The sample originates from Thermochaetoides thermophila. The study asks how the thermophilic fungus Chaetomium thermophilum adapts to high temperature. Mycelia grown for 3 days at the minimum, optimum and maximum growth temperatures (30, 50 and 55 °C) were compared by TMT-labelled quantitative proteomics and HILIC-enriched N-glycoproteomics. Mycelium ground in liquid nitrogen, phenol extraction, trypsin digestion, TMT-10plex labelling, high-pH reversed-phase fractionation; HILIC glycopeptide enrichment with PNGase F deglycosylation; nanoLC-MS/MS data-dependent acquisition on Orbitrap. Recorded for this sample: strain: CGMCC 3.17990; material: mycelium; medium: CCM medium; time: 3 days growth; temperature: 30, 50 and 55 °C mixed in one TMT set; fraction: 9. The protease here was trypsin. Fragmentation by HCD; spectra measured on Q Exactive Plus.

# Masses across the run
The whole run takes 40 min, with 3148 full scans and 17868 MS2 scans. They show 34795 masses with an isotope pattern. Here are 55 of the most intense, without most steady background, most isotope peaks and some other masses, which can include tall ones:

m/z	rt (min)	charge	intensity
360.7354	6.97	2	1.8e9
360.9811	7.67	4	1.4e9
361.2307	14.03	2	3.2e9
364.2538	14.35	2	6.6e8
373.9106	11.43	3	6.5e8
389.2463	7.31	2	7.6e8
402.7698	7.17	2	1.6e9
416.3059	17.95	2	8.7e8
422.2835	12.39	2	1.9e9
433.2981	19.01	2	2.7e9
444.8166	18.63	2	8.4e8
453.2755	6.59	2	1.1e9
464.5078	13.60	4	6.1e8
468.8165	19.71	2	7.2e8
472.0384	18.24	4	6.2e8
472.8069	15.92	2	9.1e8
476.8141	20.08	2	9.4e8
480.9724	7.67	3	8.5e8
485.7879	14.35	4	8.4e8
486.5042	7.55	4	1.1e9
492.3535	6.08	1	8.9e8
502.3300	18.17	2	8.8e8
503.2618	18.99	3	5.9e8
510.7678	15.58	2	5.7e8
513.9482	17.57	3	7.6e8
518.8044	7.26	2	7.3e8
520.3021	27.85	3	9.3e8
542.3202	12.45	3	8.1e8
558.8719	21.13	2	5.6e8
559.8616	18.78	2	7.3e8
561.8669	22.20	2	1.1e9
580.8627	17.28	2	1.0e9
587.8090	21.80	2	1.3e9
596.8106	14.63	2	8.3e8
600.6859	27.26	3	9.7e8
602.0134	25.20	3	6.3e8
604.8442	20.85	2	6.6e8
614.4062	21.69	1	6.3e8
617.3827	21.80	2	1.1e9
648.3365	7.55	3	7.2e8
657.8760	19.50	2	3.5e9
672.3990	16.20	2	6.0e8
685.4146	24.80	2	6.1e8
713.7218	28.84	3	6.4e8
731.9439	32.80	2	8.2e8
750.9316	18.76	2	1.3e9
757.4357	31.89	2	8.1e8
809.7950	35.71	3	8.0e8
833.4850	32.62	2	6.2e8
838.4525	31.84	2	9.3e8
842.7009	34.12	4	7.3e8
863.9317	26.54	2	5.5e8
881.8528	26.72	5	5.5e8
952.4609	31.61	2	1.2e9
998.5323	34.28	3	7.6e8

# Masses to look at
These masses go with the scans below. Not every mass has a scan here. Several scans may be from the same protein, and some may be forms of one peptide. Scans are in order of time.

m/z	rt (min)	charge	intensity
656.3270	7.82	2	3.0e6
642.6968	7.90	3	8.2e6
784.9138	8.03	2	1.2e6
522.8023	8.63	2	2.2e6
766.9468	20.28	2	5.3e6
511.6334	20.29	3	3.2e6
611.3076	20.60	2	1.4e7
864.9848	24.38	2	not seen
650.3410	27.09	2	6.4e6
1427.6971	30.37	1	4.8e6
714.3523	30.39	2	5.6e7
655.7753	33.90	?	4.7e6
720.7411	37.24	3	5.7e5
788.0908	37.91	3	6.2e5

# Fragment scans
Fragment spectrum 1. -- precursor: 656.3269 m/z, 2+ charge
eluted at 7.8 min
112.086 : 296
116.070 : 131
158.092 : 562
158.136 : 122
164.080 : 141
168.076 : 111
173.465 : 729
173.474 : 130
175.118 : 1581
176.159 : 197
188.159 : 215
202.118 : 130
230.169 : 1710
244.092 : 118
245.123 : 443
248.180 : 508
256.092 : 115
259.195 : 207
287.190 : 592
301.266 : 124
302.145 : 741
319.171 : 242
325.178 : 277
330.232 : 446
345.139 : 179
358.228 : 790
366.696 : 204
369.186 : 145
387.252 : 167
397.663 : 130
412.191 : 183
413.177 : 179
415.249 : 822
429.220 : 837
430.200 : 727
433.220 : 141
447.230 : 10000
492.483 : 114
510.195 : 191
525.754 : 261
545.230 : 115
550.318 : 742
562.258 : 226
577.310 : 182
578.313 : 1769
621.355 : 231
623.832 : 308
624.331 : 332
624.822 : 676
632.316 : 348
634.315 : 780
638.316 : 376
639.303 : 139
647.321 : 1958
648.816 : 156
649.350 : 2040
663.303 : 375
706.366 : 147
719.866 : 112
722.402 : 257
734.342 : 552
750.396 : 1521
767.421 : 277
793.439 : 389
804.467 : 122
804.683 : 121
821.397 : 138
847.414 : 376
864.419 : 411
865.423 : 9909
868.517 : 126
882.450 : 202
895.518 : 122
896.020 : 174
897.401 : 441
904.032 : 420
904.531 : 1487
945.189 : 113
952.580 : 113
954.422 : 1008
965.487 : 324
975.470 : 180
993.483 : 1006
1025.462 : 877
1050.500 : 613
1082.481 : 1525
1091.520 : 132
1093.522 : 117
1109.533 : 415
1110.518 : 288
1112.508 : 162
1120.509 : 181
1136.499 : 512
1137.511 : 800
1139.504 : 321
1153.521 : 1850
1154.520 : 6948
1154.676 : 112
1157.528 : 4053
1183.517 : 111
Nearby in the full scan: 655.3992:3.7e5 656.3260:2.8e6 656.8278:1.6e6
Top hit: [TMT6plex]-GAGYATDQGSR
How sure: 99%
Labelled peaks: y4 (447.230) | b7 (865.423) | b5 (649.350) | precursor-H2O++ (647.321) | b4 (578.313) | cleaved tag (230.169) | y1 (175.118) | b6 (750.396) | y9 (954.422) | b8 (993.483) | y10 (1025.462) | y4-H2O (429.220) | b3 (415.249) | b2 (358.228) | a4 (550.318) | y3-NH3 (302.145) | y4-NH3 (430.200) | b9 (1050.500) | b1 (287.190) | y1-NH3 (158.092) | y7 (734.342) | a2 (330.232) | y2-NH3 (245.123) | y8 (897.401) | b7-H2O (847.414) | y6 (663.303) | a8 (965.487) | imm. R-NH3 (112.086) | a6 (722.402) | y3 (319.171) | a5 (621.355) | y5 (562.258) | a1 (259.195) | b10-NH3 (1120.509) | b8-H2O (975.470) | internal-TDQ (345.139) | a3 (387.252) | internal-DQ (244.092) | y5-NH3 (545.230)

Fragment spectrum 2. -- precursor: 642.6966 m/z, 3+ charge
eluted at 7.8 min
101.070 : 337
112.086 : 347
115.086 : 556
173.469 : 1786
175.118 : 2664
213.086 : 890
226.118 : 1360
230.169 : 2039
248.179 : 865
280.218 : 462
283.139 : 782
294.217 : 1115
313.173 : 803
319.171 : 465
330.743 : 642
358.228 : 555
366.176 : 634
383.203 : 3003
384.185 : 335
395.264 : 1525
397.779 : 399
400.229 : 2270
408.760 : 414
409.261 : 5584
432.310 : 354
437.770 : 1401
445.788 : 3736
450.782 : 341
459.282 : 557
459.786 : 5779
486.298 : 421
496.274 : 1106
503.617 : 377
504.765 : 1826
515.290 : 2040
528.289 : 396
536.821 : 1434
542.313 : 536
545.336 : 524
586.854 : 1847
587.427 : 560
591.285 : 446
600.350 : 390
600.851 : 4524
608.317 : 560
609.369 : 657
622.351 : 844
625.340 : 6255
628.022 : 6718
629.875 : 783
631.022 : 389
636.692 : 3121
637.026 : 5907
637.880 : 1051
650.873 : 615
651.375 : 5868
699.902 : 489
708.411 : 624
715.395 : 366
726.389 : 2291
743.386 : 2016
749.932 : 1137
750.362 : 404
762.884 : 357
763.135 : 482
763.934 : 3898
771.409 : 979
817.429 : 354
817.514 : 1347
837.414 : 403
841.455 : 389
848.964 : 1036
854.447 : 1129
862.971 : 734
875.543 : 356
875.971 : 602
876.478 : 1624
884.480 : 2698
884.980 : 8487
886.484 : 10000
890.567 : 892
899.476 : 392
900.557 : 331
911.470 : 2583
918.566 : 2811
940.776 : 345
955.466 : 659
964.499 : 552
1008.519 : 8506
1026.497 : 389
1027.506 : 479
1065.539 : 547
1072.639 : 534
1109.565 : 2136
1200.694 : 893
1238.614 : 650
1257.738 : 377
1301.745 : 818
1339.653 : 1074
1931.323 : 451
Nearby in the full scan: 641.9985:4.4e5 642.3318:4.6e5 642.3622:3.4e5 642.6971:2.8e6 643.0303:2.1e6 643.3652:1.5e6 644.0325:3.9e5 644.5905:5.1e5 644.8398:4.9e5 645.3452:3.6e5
Top hit: [TMT6plex]-K[TMT6plex]TETPGQTPQPQR
How sure: 99%
Labelled peaks: y9 (1008.519) | y5 (625.340) | precursor-NH3+++ (637.026) | b8++ (651.375) | b4++ (459.786) | b3++ (409.261) | b7++ (600.851) | b10++ (763.934) | precursor-H2O+++ (636.692) | y3-NH3 (383.203) | b4 (918.566) | y1 (175.118) | y8 (911.470) | y6 (726.389) | y3 (400.229) | y10 (1109.565) | cleaved tag (230.169) | y9++ (504.765) | b12++ (876.478) | b6++ (536.821) | internal-PQ (226.118) | b3 (817.514) | y7 (854.447) | b1++ (294.217) | y12 (1339.653) | b7 (1200.694) | a4 (890.567) | b8 (1301.745) | y5++ (313.173) | internal-PGQ (283.139) | y11 (1238.614) | b1 (587.427) | y5-NH3 (608.317) | b6 (1072.639) | b9++ (699.902) | y7-NH3 (837.414) | y4 (528.289) | imm. R-NH3 (112.086) | b4-H2O++ (450.782) | imm. Q (101.070) | internal-TPGQ (384.185) | b4-H2O (900.557)

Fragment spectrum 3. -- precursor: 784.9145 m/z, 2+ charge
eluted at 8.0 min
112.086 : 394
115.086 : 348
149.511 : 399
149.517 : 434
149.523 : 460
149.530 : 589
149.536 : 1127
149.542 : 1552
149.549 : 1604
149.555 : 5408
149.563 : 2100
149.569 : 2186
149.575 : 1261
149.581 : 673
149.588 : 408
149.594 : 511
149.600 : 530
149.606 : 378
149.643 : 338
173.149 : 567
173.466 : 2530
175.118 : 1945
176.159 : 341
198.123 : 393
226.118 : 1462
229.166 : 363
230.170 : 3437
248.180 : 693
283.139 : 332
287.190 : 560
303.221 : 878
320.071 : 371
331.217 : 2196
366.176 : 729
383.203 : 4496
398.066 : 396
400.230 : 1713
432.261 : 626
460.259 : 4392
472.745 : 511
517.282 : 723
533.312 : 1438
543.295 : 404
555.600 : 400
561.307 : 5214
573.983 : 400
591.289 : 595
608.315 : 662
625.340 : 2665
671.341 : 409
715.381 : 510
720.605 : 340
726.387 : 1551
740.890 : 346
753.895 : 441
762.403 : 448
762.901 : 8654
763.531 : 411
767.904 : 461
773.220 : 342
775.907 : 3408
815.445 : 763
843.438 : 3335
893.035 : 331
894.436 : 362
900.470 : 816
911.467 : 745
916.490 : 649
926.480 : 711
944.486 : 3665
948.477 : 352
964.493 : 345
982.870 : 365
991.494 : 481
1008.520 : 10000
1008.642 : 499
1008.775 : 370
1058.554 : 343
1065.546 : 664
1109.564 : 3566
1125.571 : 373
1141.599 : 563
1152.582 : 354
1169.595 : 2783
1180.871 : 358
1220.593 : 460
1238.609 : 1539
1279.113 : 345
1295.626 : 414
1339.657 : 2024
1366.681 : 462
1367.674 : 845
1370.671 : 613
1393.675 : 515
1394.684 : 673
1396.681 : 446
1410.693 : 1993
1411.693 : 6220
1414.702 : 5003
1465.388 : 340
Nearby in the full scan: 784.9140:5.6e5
Against scan 2, the neutral mass is about 357.25 Da lighter. Recurring here: scan 2's y1, y3, y5, y6, y8, y9, y10 and y11. Shifted by that mass: that scan's b3 to 460.259 (b2 here), b4 to 561.307 (b3 here), b6 to 715.381 (b5 here), b7 to 843.438 (b6 here), b8 to 944.486 (b7 here).
Top hit: [TMT6plex]-TETPGQTPQPQR
How sure: 99%
Labelled peaks: y9 (1008.520) | b3 (561.307) | y3-NH3 (383.203) | b2 (460.259) | b7 (944.486) | y10 (1109.564) | cleaved tag (230.170) | precursor-H2O++ (775.907) | b6 (843.438) | b9 (1169.595) | y5 (625.340) | b1 (331.217) | y1 (175.118) | y3 (400.230) | y6 (726.387) | y11 (1238.609) | internal-PQ (226.118) | a3 (533.312) | a1 (303.221) | a6 (815.445) | y8 (911.467) | b7-H2O (926.480) | y5-NH3 (608.315) | a7 (916.490) | a2 (432.261) | a9 (1141.599) | b5 (715.381) | y9-NH3 (991.494) | y11-H2O (1220.593) | b3-H2O (543.295) | imm. R-NH3 (112.086) | internal-PQ-CO (198.123) | y8-NH3 (894.436) | internal-PGQ (283.139)

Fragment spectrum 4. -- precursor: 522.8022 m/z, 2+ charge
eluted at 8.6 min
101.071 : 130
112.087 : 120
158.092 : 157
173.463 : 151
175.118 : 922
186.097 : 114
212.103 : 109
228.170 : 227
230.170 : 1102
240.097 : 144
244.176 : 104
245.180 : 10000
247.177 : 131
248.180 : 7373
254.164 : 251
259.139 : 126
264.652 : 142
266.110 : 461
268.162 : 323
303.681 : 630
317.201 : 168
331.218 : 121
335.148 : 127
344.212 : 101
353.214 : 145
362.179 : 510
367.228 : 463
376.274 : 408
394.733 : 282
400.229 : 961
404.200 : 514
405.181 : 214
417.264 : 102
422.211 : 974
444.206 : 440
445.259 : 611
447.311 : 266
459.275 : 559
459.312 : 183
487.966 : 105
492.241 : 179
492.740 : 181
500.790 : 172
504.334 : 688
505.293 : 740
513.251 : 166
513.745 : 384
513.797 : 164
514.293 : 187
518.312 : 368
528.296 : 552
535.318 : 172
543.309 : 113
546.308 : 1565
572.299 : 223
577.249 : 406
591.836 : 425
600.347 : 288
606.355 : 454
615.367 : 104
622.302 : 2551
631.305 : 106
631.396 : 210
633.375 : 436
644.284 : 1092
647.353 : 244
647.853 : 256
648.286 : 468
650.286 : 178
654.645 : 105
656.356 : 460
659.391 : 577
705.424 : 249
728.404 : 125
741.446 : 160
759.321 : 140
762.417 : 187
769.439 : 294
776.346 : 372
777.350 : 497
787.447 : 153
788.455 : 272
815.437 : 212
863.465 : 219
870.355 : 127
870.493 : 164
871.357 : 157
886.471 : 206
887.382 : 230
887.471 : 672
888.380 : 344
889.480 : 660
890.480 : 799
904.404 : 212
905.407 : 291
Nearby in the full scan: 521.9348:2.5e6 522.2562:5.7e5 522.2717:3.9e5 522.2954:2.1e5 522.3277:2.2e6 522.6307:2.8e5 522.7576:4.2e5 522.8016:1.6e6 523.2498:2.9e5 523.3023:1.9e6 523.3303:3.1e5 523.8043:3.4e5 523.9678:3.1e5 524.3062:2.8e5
Top hit: [TMT6plex]-SQPNLTR
How sure: 45%
Labelled peaks: cleaved tag (230.170) | y1 (175.118) | b2 (445.259) | b4 (656.356) | b5 (769.439) | y5 (600.347) | precursor-NH3++ (514.293) | b1 (317.201) | precursor-H2O++ (513.797) | b6 (870.493) | a5 (741.446) | y1-NH3 (158.092) | imm. Q (101.071) | y2-NH3 (259.139) | y6 (728.404) | imm. R-NH3 (112.087) | a2 (417.264)

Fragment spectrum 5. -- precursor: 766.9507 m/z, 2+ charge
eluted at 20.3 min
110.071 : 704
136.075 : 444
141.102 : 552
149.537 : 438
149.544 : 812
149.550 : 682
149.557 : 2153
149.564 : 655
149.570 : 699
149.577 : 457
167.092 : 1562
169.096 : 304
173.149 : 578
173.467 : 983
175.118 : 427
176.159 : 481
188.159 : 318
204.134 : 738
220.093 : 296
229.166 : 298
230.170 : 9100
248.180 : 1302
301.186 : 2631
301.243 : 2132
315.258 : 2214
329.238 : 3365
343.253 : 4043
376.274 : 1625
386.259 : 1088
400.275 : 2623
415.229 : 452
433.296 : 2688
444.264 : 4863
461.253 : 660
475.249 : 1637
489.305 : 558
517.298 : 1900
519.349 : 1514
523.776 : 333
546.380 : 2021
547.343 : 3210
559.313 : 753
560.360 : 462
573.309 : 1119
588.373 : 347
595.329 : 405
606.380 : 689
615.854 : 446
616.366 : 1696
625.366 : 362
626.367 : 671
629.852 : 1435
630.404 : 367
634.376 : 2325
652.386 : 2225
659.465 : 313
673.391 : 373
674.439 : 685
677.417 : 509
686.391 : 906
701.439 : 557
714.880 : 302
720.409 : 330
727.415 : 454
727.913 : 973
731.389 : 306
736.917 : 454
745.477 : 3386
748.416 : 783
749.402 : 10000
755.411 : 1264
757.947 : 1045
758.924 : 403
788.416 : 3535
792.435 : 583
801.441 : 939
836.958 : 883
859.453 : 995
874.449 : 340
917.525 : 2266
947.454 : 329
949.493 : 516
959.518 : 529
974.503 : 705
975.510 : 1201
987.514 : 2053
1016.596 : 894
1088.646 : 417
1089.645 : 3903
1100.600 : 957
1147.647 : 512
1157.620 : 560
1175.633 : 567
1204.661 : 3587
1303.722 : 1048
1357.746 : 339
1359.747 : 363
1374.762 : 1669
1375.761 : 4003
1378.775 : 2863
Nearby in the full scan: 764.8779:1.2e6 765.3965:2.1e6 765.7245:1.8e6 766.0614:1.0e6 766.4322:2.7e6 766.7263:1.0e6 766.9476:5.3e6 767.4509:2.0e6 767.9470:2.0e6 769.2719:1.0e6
Top hit: [TMT6plex]-VGMVGDAQIGK[TMT6plex]
How sure: 90%
Labelled peaks: cleaved tag (230.170) | y10 (1204.661) | b6 (788.416) | y5 (745.477) | b1 (329.238) | y2 (433.296) | y7 (917.525) | a1 (301.243) | b8 (987.514) | y3 (546.380) | b3 (517.298) | b4 (616.366) | y1 (376.274) | b2 (386.259) | precursor-H2O++ (757.947) | b7 (859.453) | b9 (1100.600) | y8 (1016.596) | y4 (674.439) | b10 (1157.620) | a3 (489.305) | a8 (959.518) | y9 (1147.647) | b5 (673.391) | a4 (588.373)

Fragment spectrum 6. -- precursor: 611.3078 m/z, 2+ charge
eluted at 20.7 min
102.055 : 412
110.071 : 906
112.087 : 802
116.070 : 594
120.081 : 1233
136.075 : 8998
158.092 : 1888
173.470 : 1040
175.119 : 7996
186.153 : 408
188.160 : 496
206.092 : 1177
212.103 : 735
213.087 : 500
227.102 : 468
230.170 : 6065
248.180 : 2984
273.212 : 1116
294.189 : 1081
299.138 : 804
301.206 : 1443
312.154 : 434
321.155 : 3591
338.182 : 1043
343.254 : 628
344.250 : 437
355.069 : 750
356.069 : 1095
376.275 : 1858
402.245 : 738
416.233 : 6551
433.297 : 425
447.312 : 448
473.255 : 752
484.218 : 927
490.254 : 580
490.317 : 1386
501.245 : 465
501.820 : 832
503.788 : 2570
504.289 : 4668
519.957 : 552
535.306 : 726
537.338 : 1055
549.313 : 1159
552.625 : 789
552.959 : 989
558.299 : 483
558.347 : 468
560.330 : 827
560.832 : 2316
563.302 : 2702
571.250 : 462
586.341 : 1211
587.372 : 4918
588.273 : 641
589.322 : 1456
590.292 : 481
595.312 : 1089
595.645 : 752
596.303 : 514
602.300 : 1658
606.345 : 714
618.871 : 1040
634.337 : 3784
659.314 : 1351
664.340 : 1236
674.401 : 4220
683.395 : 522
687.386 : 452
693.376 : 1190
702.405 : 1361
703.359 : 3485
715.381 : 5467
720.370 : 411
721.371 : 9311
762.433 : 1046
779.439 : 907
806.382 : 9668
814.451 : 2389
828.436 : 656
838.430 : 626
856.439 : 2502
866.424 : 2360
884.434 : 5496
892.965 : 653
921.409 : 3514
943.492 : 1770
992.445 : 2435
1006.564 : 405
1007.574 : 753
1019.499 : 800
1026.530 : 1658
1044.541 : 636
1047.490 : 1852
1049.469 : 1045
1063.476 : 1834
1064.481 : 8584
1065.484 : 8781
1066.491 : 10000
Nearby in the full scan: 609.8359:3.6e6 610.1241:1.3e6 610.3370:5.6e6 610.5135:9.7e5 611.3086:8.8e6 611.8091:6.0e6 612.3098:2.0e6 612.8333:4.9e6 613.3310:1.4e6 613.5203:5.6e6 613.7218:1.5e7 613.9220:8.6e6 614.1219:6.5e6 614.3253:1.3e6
Top hit: [TMT6plex]-ADFASYYR
How sure: 99%
Labelled peaks: y6 (806.382) | b5 (721.371) | imm. Y (136.075) | y1 (175.119) | b2 (416.233) | cleaved tag (230.170) | b6 (884.434) | b4 (634.337) | y2-NH3 (321.155) | y7 (921.409) | b5-H2O (703.359) | b3 (563.302) | a6 (856.439) | b6-H2O (866.424) | y1-NH3 (158.092) | b7 (1047.490) | precursor-H2O++ (602.300) | b1 (301.206) | y5 (659.314) | imm. F (120.081) | a5 (693.376) | a1 (273.212) | y2 (338.182) | y3-NH3 (484.218) | imm. R-NH3 (112.087) | a7 (1019.499) | a3 (535.306) | a4 (606.345) | y4 (588.273) | y3 (501.245) | y4-NH3 (571.250)
Looks chimeric with: [TMT6plex]-DAGLEVETISPNK[TMT6plex] (3+), giving y1 (376.275) | b3 (473.255) | y2 (490.317) | b4 (586.341) | y3 (587.372) | y4 (674.401) | b5 (715.381) | b6 (814.451) | b7 (943.492) | b8 (1044.541)

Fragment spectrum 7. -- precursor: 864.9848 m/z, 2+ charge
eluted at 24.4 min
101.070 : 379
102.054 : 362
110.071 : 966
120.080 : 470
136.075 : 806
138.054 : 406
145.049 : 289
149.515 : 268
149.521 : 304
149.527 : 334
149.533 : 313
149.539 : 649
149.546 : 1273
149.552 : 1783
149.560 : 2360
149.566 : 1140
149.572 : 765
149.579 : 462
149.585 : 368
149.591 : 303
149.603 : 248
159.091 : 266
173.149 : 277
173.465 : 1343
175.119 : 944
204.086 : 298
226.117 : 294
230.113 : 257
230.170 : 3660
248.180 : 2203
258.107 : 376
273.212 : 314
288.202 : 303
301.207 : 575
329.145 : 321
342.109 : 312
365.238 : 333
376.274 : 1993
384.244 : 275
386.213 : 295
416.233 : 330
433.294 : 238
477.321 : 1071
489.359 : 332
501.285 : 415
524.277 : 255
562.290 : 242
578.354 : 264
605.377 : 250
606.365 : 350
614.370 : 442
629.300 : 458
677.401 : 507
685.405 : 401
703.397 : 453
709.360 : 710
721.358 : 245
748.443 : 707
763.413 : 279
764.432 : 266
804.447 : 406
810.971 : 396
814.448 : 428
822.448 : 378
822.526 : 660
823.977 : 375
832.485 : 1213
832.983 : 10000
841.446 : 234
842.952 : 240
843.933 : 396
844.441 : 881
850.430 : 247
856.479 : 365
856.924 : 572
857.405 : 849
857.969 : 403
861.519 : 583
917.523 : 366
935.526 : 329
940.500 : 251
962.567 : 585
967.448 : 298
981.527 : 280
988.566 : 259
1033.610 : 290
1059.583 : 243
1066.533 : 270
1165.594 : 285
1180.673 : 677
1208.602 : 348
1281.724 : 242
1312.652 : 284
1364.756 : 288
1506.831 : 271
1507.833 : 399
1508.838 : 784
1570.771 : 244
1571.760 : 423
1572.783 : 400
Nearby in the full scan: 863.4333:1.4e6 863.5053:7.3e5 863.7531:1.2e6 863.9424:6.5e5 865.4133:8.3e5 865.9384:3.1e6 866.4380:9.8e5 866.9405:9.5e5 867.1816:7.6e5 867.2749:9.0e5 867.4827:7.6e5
Top hit: [TMT6plex]-AM[Oxidation]TFATIAAETK[TMT6plex]
How sure: 90%
Labelled peaks: precursor-CH4SO++ (832.983) | cleaved tag (230.170) | y1 (376.274) | y2 (477.321) | y5 (748.443) | y9 (1180.673) | y7 (962.567) | y6 (861.519) | b1 (301.207) | y4 (677.401) | imm. F (120.080) | b5-CH4SO (703.397) | b6-CH4SO (804.447) | b7-CH4SO (917.523) | precursor-NH3++ (856.479) | imm. E (102.054) | y3 (606.365) | a1 (273.212) | y8 (1033.610) | y11-CH4SO (1364.756) | b7 (981.527) | b2-CH4SO (384.244) | b8-CH4SO (988.566) | b6-H2O (850.430) | y10 (1281.724)

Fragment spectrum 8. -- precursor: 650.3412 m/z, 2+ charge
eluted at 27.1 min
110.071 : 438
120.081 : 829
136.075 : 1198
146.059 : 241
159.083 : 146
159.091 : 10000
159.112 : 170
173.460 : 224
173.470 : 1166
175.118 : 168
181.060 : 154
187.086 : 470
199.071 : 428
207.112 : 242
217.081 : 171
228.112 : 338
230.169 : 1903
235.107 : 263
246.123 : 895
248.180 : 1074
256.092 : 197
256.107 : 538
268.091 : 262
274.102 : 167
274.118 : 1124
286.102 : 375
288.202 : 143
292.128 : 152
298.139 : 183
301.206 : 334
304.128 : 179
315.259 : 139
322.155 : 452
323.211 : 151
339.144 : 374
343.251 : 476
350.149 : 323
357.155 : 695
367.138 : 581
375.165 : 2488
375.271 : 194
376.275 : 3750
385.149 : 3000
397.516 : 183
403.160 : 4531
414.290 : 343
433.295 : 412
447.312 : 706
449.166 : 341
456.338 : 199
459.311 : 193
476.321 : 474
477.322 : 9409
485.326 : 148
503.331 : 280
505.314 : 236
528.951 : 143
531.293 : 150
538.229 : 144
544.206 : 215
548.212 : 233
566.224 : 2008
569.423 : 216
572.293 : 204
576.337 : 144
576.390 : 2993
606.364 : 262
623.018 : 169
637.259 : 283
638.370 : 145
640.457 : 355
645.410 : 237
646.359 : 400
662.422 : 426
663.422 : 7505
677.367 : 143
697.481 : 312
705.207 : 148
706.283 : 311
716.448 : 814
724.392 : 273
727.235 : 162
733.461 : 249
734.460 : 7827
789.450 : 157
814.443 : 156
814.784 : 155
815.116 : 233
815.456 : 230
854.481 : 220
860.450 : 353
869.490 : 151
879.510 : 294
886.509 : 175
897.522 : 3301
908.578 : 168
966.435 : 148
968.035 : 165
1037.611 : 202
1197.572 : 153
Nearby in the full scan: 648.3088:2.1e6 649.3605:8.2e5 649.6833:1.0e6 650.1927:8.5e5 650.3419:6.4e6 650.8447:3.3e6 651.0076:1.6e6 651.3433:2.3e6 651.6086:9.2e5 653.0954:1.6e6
Top hit: [Acetyl]-SSWYASVTK[TMT6plex]
How sure: 99%
Labelled peaks: imm. W (159.091) | y2 (477.322) | y5 (734.460) | y4 (663.422) | b3 (403.160) | y1 (376.275) | y6 (897.522) | b3-H2O (385.149) | y3 (576.390) | a3 (375.165) | b4 (566.224) | cleaved tag (230.169) | imm. Y (136.075) | internal-SW (274.118) | internal-SW-CO (246.123) | y5-H2O (716.448) | internal-SW-H2O (256.107) | internal-WY-CO (322.155) | b2-H2O (199.071) | internal-WY (350.149) | b6-H2O (706.283) | y6-H2O (879.510) | b5 (637.259) | internal-YA (235.107) | internal-YA-CO (207.112) | y4-H2O (645.410) | b4-H2O (548.212) | y2-H2O (459.311) | b2 (217.081) | y4-H2O++ (323.211) | a4 (538.229)

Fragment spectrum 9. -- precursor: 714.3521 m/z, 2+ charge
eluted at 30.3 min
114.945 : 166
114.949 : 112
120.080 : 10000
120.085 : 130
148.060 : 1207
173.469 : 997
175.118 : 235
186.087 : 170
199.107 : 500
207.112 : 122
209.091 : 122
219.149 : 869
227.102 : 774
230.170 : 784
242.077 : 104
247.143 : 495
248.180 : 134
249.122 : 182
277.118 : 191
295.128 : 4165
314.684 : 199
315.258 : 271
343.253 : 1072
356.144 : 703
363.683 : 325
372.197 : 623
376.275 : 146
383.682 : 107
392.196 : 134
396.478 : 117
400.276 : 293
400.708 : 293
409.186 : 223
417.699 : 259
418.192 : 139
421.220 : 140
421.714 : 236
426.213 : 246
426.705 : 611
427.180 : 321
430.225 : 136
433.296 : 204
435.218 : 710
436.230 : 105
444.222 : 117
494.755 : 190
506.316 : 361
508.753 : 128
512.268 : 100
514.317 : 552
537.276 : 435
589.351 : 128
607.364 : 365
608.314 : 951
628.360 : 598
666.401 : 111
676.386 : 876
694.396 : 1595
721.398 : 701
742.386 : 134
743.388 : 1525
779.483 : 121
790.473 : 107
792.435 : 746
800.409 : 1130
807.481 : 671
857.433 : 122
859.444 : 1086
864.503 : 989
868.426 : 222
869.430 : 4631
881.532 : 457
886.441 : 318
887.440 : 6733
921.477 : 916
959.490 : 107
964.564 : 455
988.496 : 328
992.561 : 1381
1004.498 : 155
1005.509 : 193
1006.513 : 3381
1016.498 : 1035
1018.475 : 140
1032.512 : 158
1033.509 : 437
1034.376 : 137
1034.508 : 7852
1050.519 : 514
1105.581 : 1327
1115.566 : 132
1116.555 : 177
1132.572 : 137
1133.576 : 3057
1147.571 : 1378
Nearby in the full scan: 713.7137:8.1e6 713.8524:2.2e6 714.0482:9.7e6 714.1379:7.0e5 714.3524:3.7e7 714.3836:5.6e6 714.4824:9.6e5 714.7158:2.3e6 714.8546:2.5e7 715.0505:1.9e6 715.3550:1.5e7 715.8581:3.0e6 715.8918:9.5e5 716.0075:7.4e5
Top hit: [TMT6plex]-IGNNN[Deamidated]GSFVFE
How sure: 99%
Labelled peaks: imm. F (120.080) | b8 (1034.508) | b7 (887.440) | b7-H2O (869.430) | y2 (295.128) | a8 (1006.513) | b9 (1133.576) | b5 (743.388) | a9 (1105.581) | y1 (148.060) | b6 (800.409) | a7 (859.444) | b1 (343.253) | b8-H2O (1016.498) | internal-FV-CO (219.149) | cleaved tag (230.170) | b4 (628.360) | b3 (514.317) | internal-FV (247.143) | b2 (400.276) | a1 (315.258) | y2-H2O (277.118) | b9-NH3 (1116.555) | b9-H2O (1115.566)

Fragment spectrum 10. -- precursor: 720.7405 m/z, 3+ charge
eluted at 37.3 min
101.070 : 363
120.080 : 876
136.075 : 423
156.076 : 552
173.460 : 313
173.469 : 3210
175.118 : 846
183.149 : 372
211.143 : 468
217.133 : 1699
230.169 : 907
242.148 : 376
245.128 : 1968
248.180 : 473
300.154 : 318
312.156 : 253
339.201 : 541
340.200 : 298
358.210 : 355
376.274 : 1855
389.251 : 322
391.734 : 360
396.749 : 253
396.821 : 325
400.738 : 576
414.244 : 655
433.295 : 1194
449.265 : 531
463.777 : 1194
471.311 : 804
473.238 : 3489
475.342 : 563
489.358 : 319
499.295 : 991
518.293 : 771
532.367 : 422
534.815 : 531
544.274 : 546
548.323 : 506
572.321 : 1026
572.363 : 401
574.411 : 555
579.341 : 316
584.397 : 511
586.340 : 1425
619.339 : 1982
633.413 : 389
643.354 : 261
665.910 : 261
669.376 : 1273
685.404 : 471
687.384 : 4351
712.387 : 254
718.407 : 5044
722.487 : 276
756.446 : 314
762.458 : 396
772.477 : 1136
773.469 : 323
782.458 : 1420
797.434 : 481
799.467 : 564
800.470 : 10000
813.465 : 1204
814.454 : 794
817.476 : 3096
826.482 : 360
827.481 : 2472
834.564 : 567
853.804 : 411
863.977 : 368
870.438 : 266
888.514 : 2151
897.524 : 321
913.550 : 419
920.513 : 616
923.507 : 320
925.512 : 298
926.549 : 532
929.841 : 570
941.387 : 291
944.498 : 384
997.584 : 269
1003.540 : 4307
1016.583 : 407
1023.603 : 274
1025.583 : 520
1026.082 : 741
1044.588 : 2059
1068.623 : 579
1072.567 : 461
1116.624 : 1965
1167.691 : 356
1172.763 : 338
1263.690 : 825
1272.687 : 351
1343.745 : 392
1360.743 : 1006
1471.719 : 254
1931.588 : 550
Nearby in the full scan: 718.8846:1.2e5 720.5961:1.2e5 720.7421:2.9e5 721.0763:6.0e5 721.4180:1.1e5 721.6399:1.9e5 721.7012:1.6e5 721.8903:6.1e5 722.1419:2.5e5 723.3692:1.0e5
Top hit: [TMT6plex]-QLDTLPFLDAVVTETLR
How sure: 99%
Labelled peaks: b5 (800.470) | y6 (718.407) | b4 (687.384) | y9 (1003.540) | internal-PFLD (473.238) | y7 (817.476) | y8 (888.514) | b7 (1044.588) | y5 (619.339) | internal-PF (245.128) | y10 (1116.624) | internal-PF-CO (217.133) | b3 (586.340) | b5-H2O (782.458) | b4-H2O (669.376) | a5 (772.477) | y12 (1360.743) | cleaved tag (230.169) | imm. F (120.080) | y1 (175.118) | y11 (1263.690) | b2 (471.311) | y4 (518.293) | y7-H2O (799.467) | internal-PFLDA (544.274) | internal-LP (211.143) | b10 (1343.745) | internal-LP-CO (183.149) | imm. Q (101.070) | internal-LPF (358.210) | b9 (1272.687) | y3 (389.251) | b6 (897.524) | internal-LDA (300.154)

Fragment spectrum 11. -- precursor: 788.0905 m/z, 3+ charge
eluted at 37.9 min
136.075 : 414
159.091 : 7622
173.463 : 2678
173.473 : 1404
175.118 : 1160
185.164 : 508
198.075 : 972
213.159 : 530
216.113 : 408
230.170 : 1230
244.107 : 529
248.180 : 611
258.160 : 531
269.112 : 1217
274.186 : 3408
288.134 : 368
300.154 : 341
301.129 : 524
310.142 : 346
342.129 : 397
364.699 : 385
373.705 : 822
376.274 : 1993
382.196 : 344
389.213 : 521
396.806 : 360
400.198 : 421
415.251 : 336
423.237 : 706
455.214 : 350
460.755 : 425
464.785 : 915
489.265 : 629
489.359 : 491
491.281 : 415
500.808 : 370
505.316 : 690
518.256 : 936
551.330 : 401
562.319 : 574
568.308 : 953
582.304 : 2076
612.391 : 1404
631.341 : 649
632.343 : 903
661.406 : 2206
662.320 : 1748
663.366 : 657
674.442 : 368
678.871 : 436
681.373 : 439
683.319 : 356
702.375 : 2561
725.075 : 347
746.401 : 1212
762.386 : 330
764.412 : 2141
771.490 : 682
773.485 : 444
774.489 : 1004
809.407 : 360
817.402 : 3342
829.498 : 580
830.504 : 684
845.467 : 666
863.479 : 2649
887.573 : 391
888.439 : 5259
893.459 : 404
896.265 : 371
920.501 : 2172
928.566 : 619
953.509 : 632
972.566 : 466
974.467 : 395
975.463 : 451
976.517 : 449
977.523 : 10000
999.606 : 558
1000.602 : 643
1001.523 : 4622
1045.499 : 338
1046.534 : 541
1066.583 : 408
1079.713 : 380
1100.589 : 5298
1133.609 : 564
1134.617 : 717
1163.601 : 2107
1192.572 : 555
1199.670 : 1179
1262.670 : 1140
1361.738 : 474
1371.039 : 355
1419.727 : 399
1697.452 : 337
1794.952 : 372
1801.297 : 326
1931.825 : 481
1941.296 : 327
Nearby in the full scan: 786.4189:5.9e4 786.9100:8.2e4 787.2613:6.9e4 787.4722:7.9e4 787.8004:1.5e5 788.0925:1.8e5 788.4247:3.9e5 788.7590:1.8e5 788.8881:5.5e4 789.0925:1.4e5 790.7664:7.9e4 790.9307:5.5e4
Top hit: [TMT6plex]-NFATTVGGWVVLADALEDVR
How sure: 99%
Labelled peaks: b8 (977.523) | imm. W (159.091) | y10 (1100.589) | y8 (888.439) | y9 (1001.523) | y2 (274.186) | y7 (817.402) | b6 (863.479) | y6 (702.375) | b7 (920.501) | b5 (764.412) | b9 (1163.601) | cleaved tag (230.170) | b5-H2O (746.401) | y11 (1199.670) | y1 (175.118) | b10 (1262.670) | y4 (518.256) | b6-H2O (845.467) | b4 (663.366) | y5 (631.341) | b3 (562.319) | internal-VL (213.159) | internal-GW (244.107) | internal-GGW (301.129) | y3 (389.213) | internal-VL-CO (185.164) | b11 (1361.738) | y7-H2O++ (400.198) | b2 (491.281) | internal-GW-CO (216.113) | internal-LAD (300.154)
Looks chimeric with: [TMT6plex]-LGSTAIGVATSEGVILGVEK[TMT6plex] (3+), giving y1 (376.274) | y2 (505.316) | y4 (661.406) | y5 (774.489) | b7 (829.498) | y6 (887.573) | b8 (928.566) | b9 (999.606)

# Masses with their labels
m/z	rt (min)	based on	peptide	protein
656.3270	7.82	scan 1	[TMT6plex]-GAGYATDQGSR	Putative GTP binding protein (G0S788)
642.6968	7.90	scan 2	[TMT6plex]-K[TMT6plex]TETPGQTPQPQR	Nudix hydrolase domain-containing protein (G0SFJ3)
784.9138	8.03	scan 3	[TMT6plex]-TETPGQTPQPQR	Nudix hydrolase domain-containing protein (G0SFJ3)
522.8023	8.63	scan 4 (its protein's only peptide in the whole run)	[TMT6plex]-SQPNLTR (only a guess)	Trafficking protein particle complex II-specific subunit 65 IgD3 domain-containing protein (G0SEW8), if the peptide is right (rests on one peptide)
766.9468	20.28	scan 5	[TMT6plex]-VGMVGDAQIGK[TMT6plex]	Putative GTP binding protein (G0S788)
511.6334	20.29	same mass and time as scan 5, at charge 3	[TMT6plex]-VGMVGDAQIGK[TMT6plex]	Putative GTP binding protein (G0S788)
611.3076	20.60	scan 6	[TMT6plex]-ADFASYYR	26S proteasome regulatory subunit rpn9-like protein (G0SB34)
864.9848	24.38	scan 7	[TMT6plex]-AM[Oxidation]TFATIAAETK[TMT6plex]	26S proteasome regulatory subunit rpn9-like protein (G0SB34)
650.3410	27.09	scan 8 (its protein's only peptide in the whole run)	[Acetyl]-SSWYASVTK[TMT6plex]	Mso1 N-terminal domain-containing protein (G0SFD5) (rests on one peptide)
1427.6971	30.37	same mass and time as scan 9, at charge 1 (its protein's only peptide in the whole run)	[TMT6plex]-IGNNN[Deamidated]GSFVFE	Cyanovirin-N domain-containing protein (G0S3H9) (rests on one peptide)
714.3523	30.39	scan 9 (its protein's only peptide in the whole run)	[TMT6plex]-IGNNN[Deamidated]GSFVFE	Cyanovirin-N domain-containing protein (G0S3H9) (rests on one peptide)
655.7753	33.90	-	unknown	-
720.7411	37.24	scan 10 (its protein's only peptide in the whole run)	[TMT6plex]-QLDTLPFLDAVVTETLR	Cytochrome P450 monooxygenase-like protein (G0SAI8) (rests on one peptide)
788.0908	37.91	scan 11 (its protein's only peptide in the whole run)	[TMT6plex]-NFATTVGGWVVLADALEDVR	Fumarylacetoacetase (G0S971) (rests on one peptide)

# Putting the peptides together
- Scans 1 and 5: 2 peptides of Putative GTP binding protein (CTHT_0027820, G0S788, Chaetomium thermophilum). These scans cover residues 87-97 and 125-135 of its 310 residues.
- Scans 2 and 3: 2 peptides of Nudix hydrolase domain-containing protein (CTHT_0071040, G0SFJ3, Chaetomium thermophilum). These scans cover residues 353-365 of its 1180 residues.
- Scans 6 and 7: 2 peptides of 26S proteasome regulatory subunit rpn9-like protein (CTHT_0048730, G0SB34, Chaetomium thermophilum). These scans cover residues 169-176 and 293-304 of its 380 residues.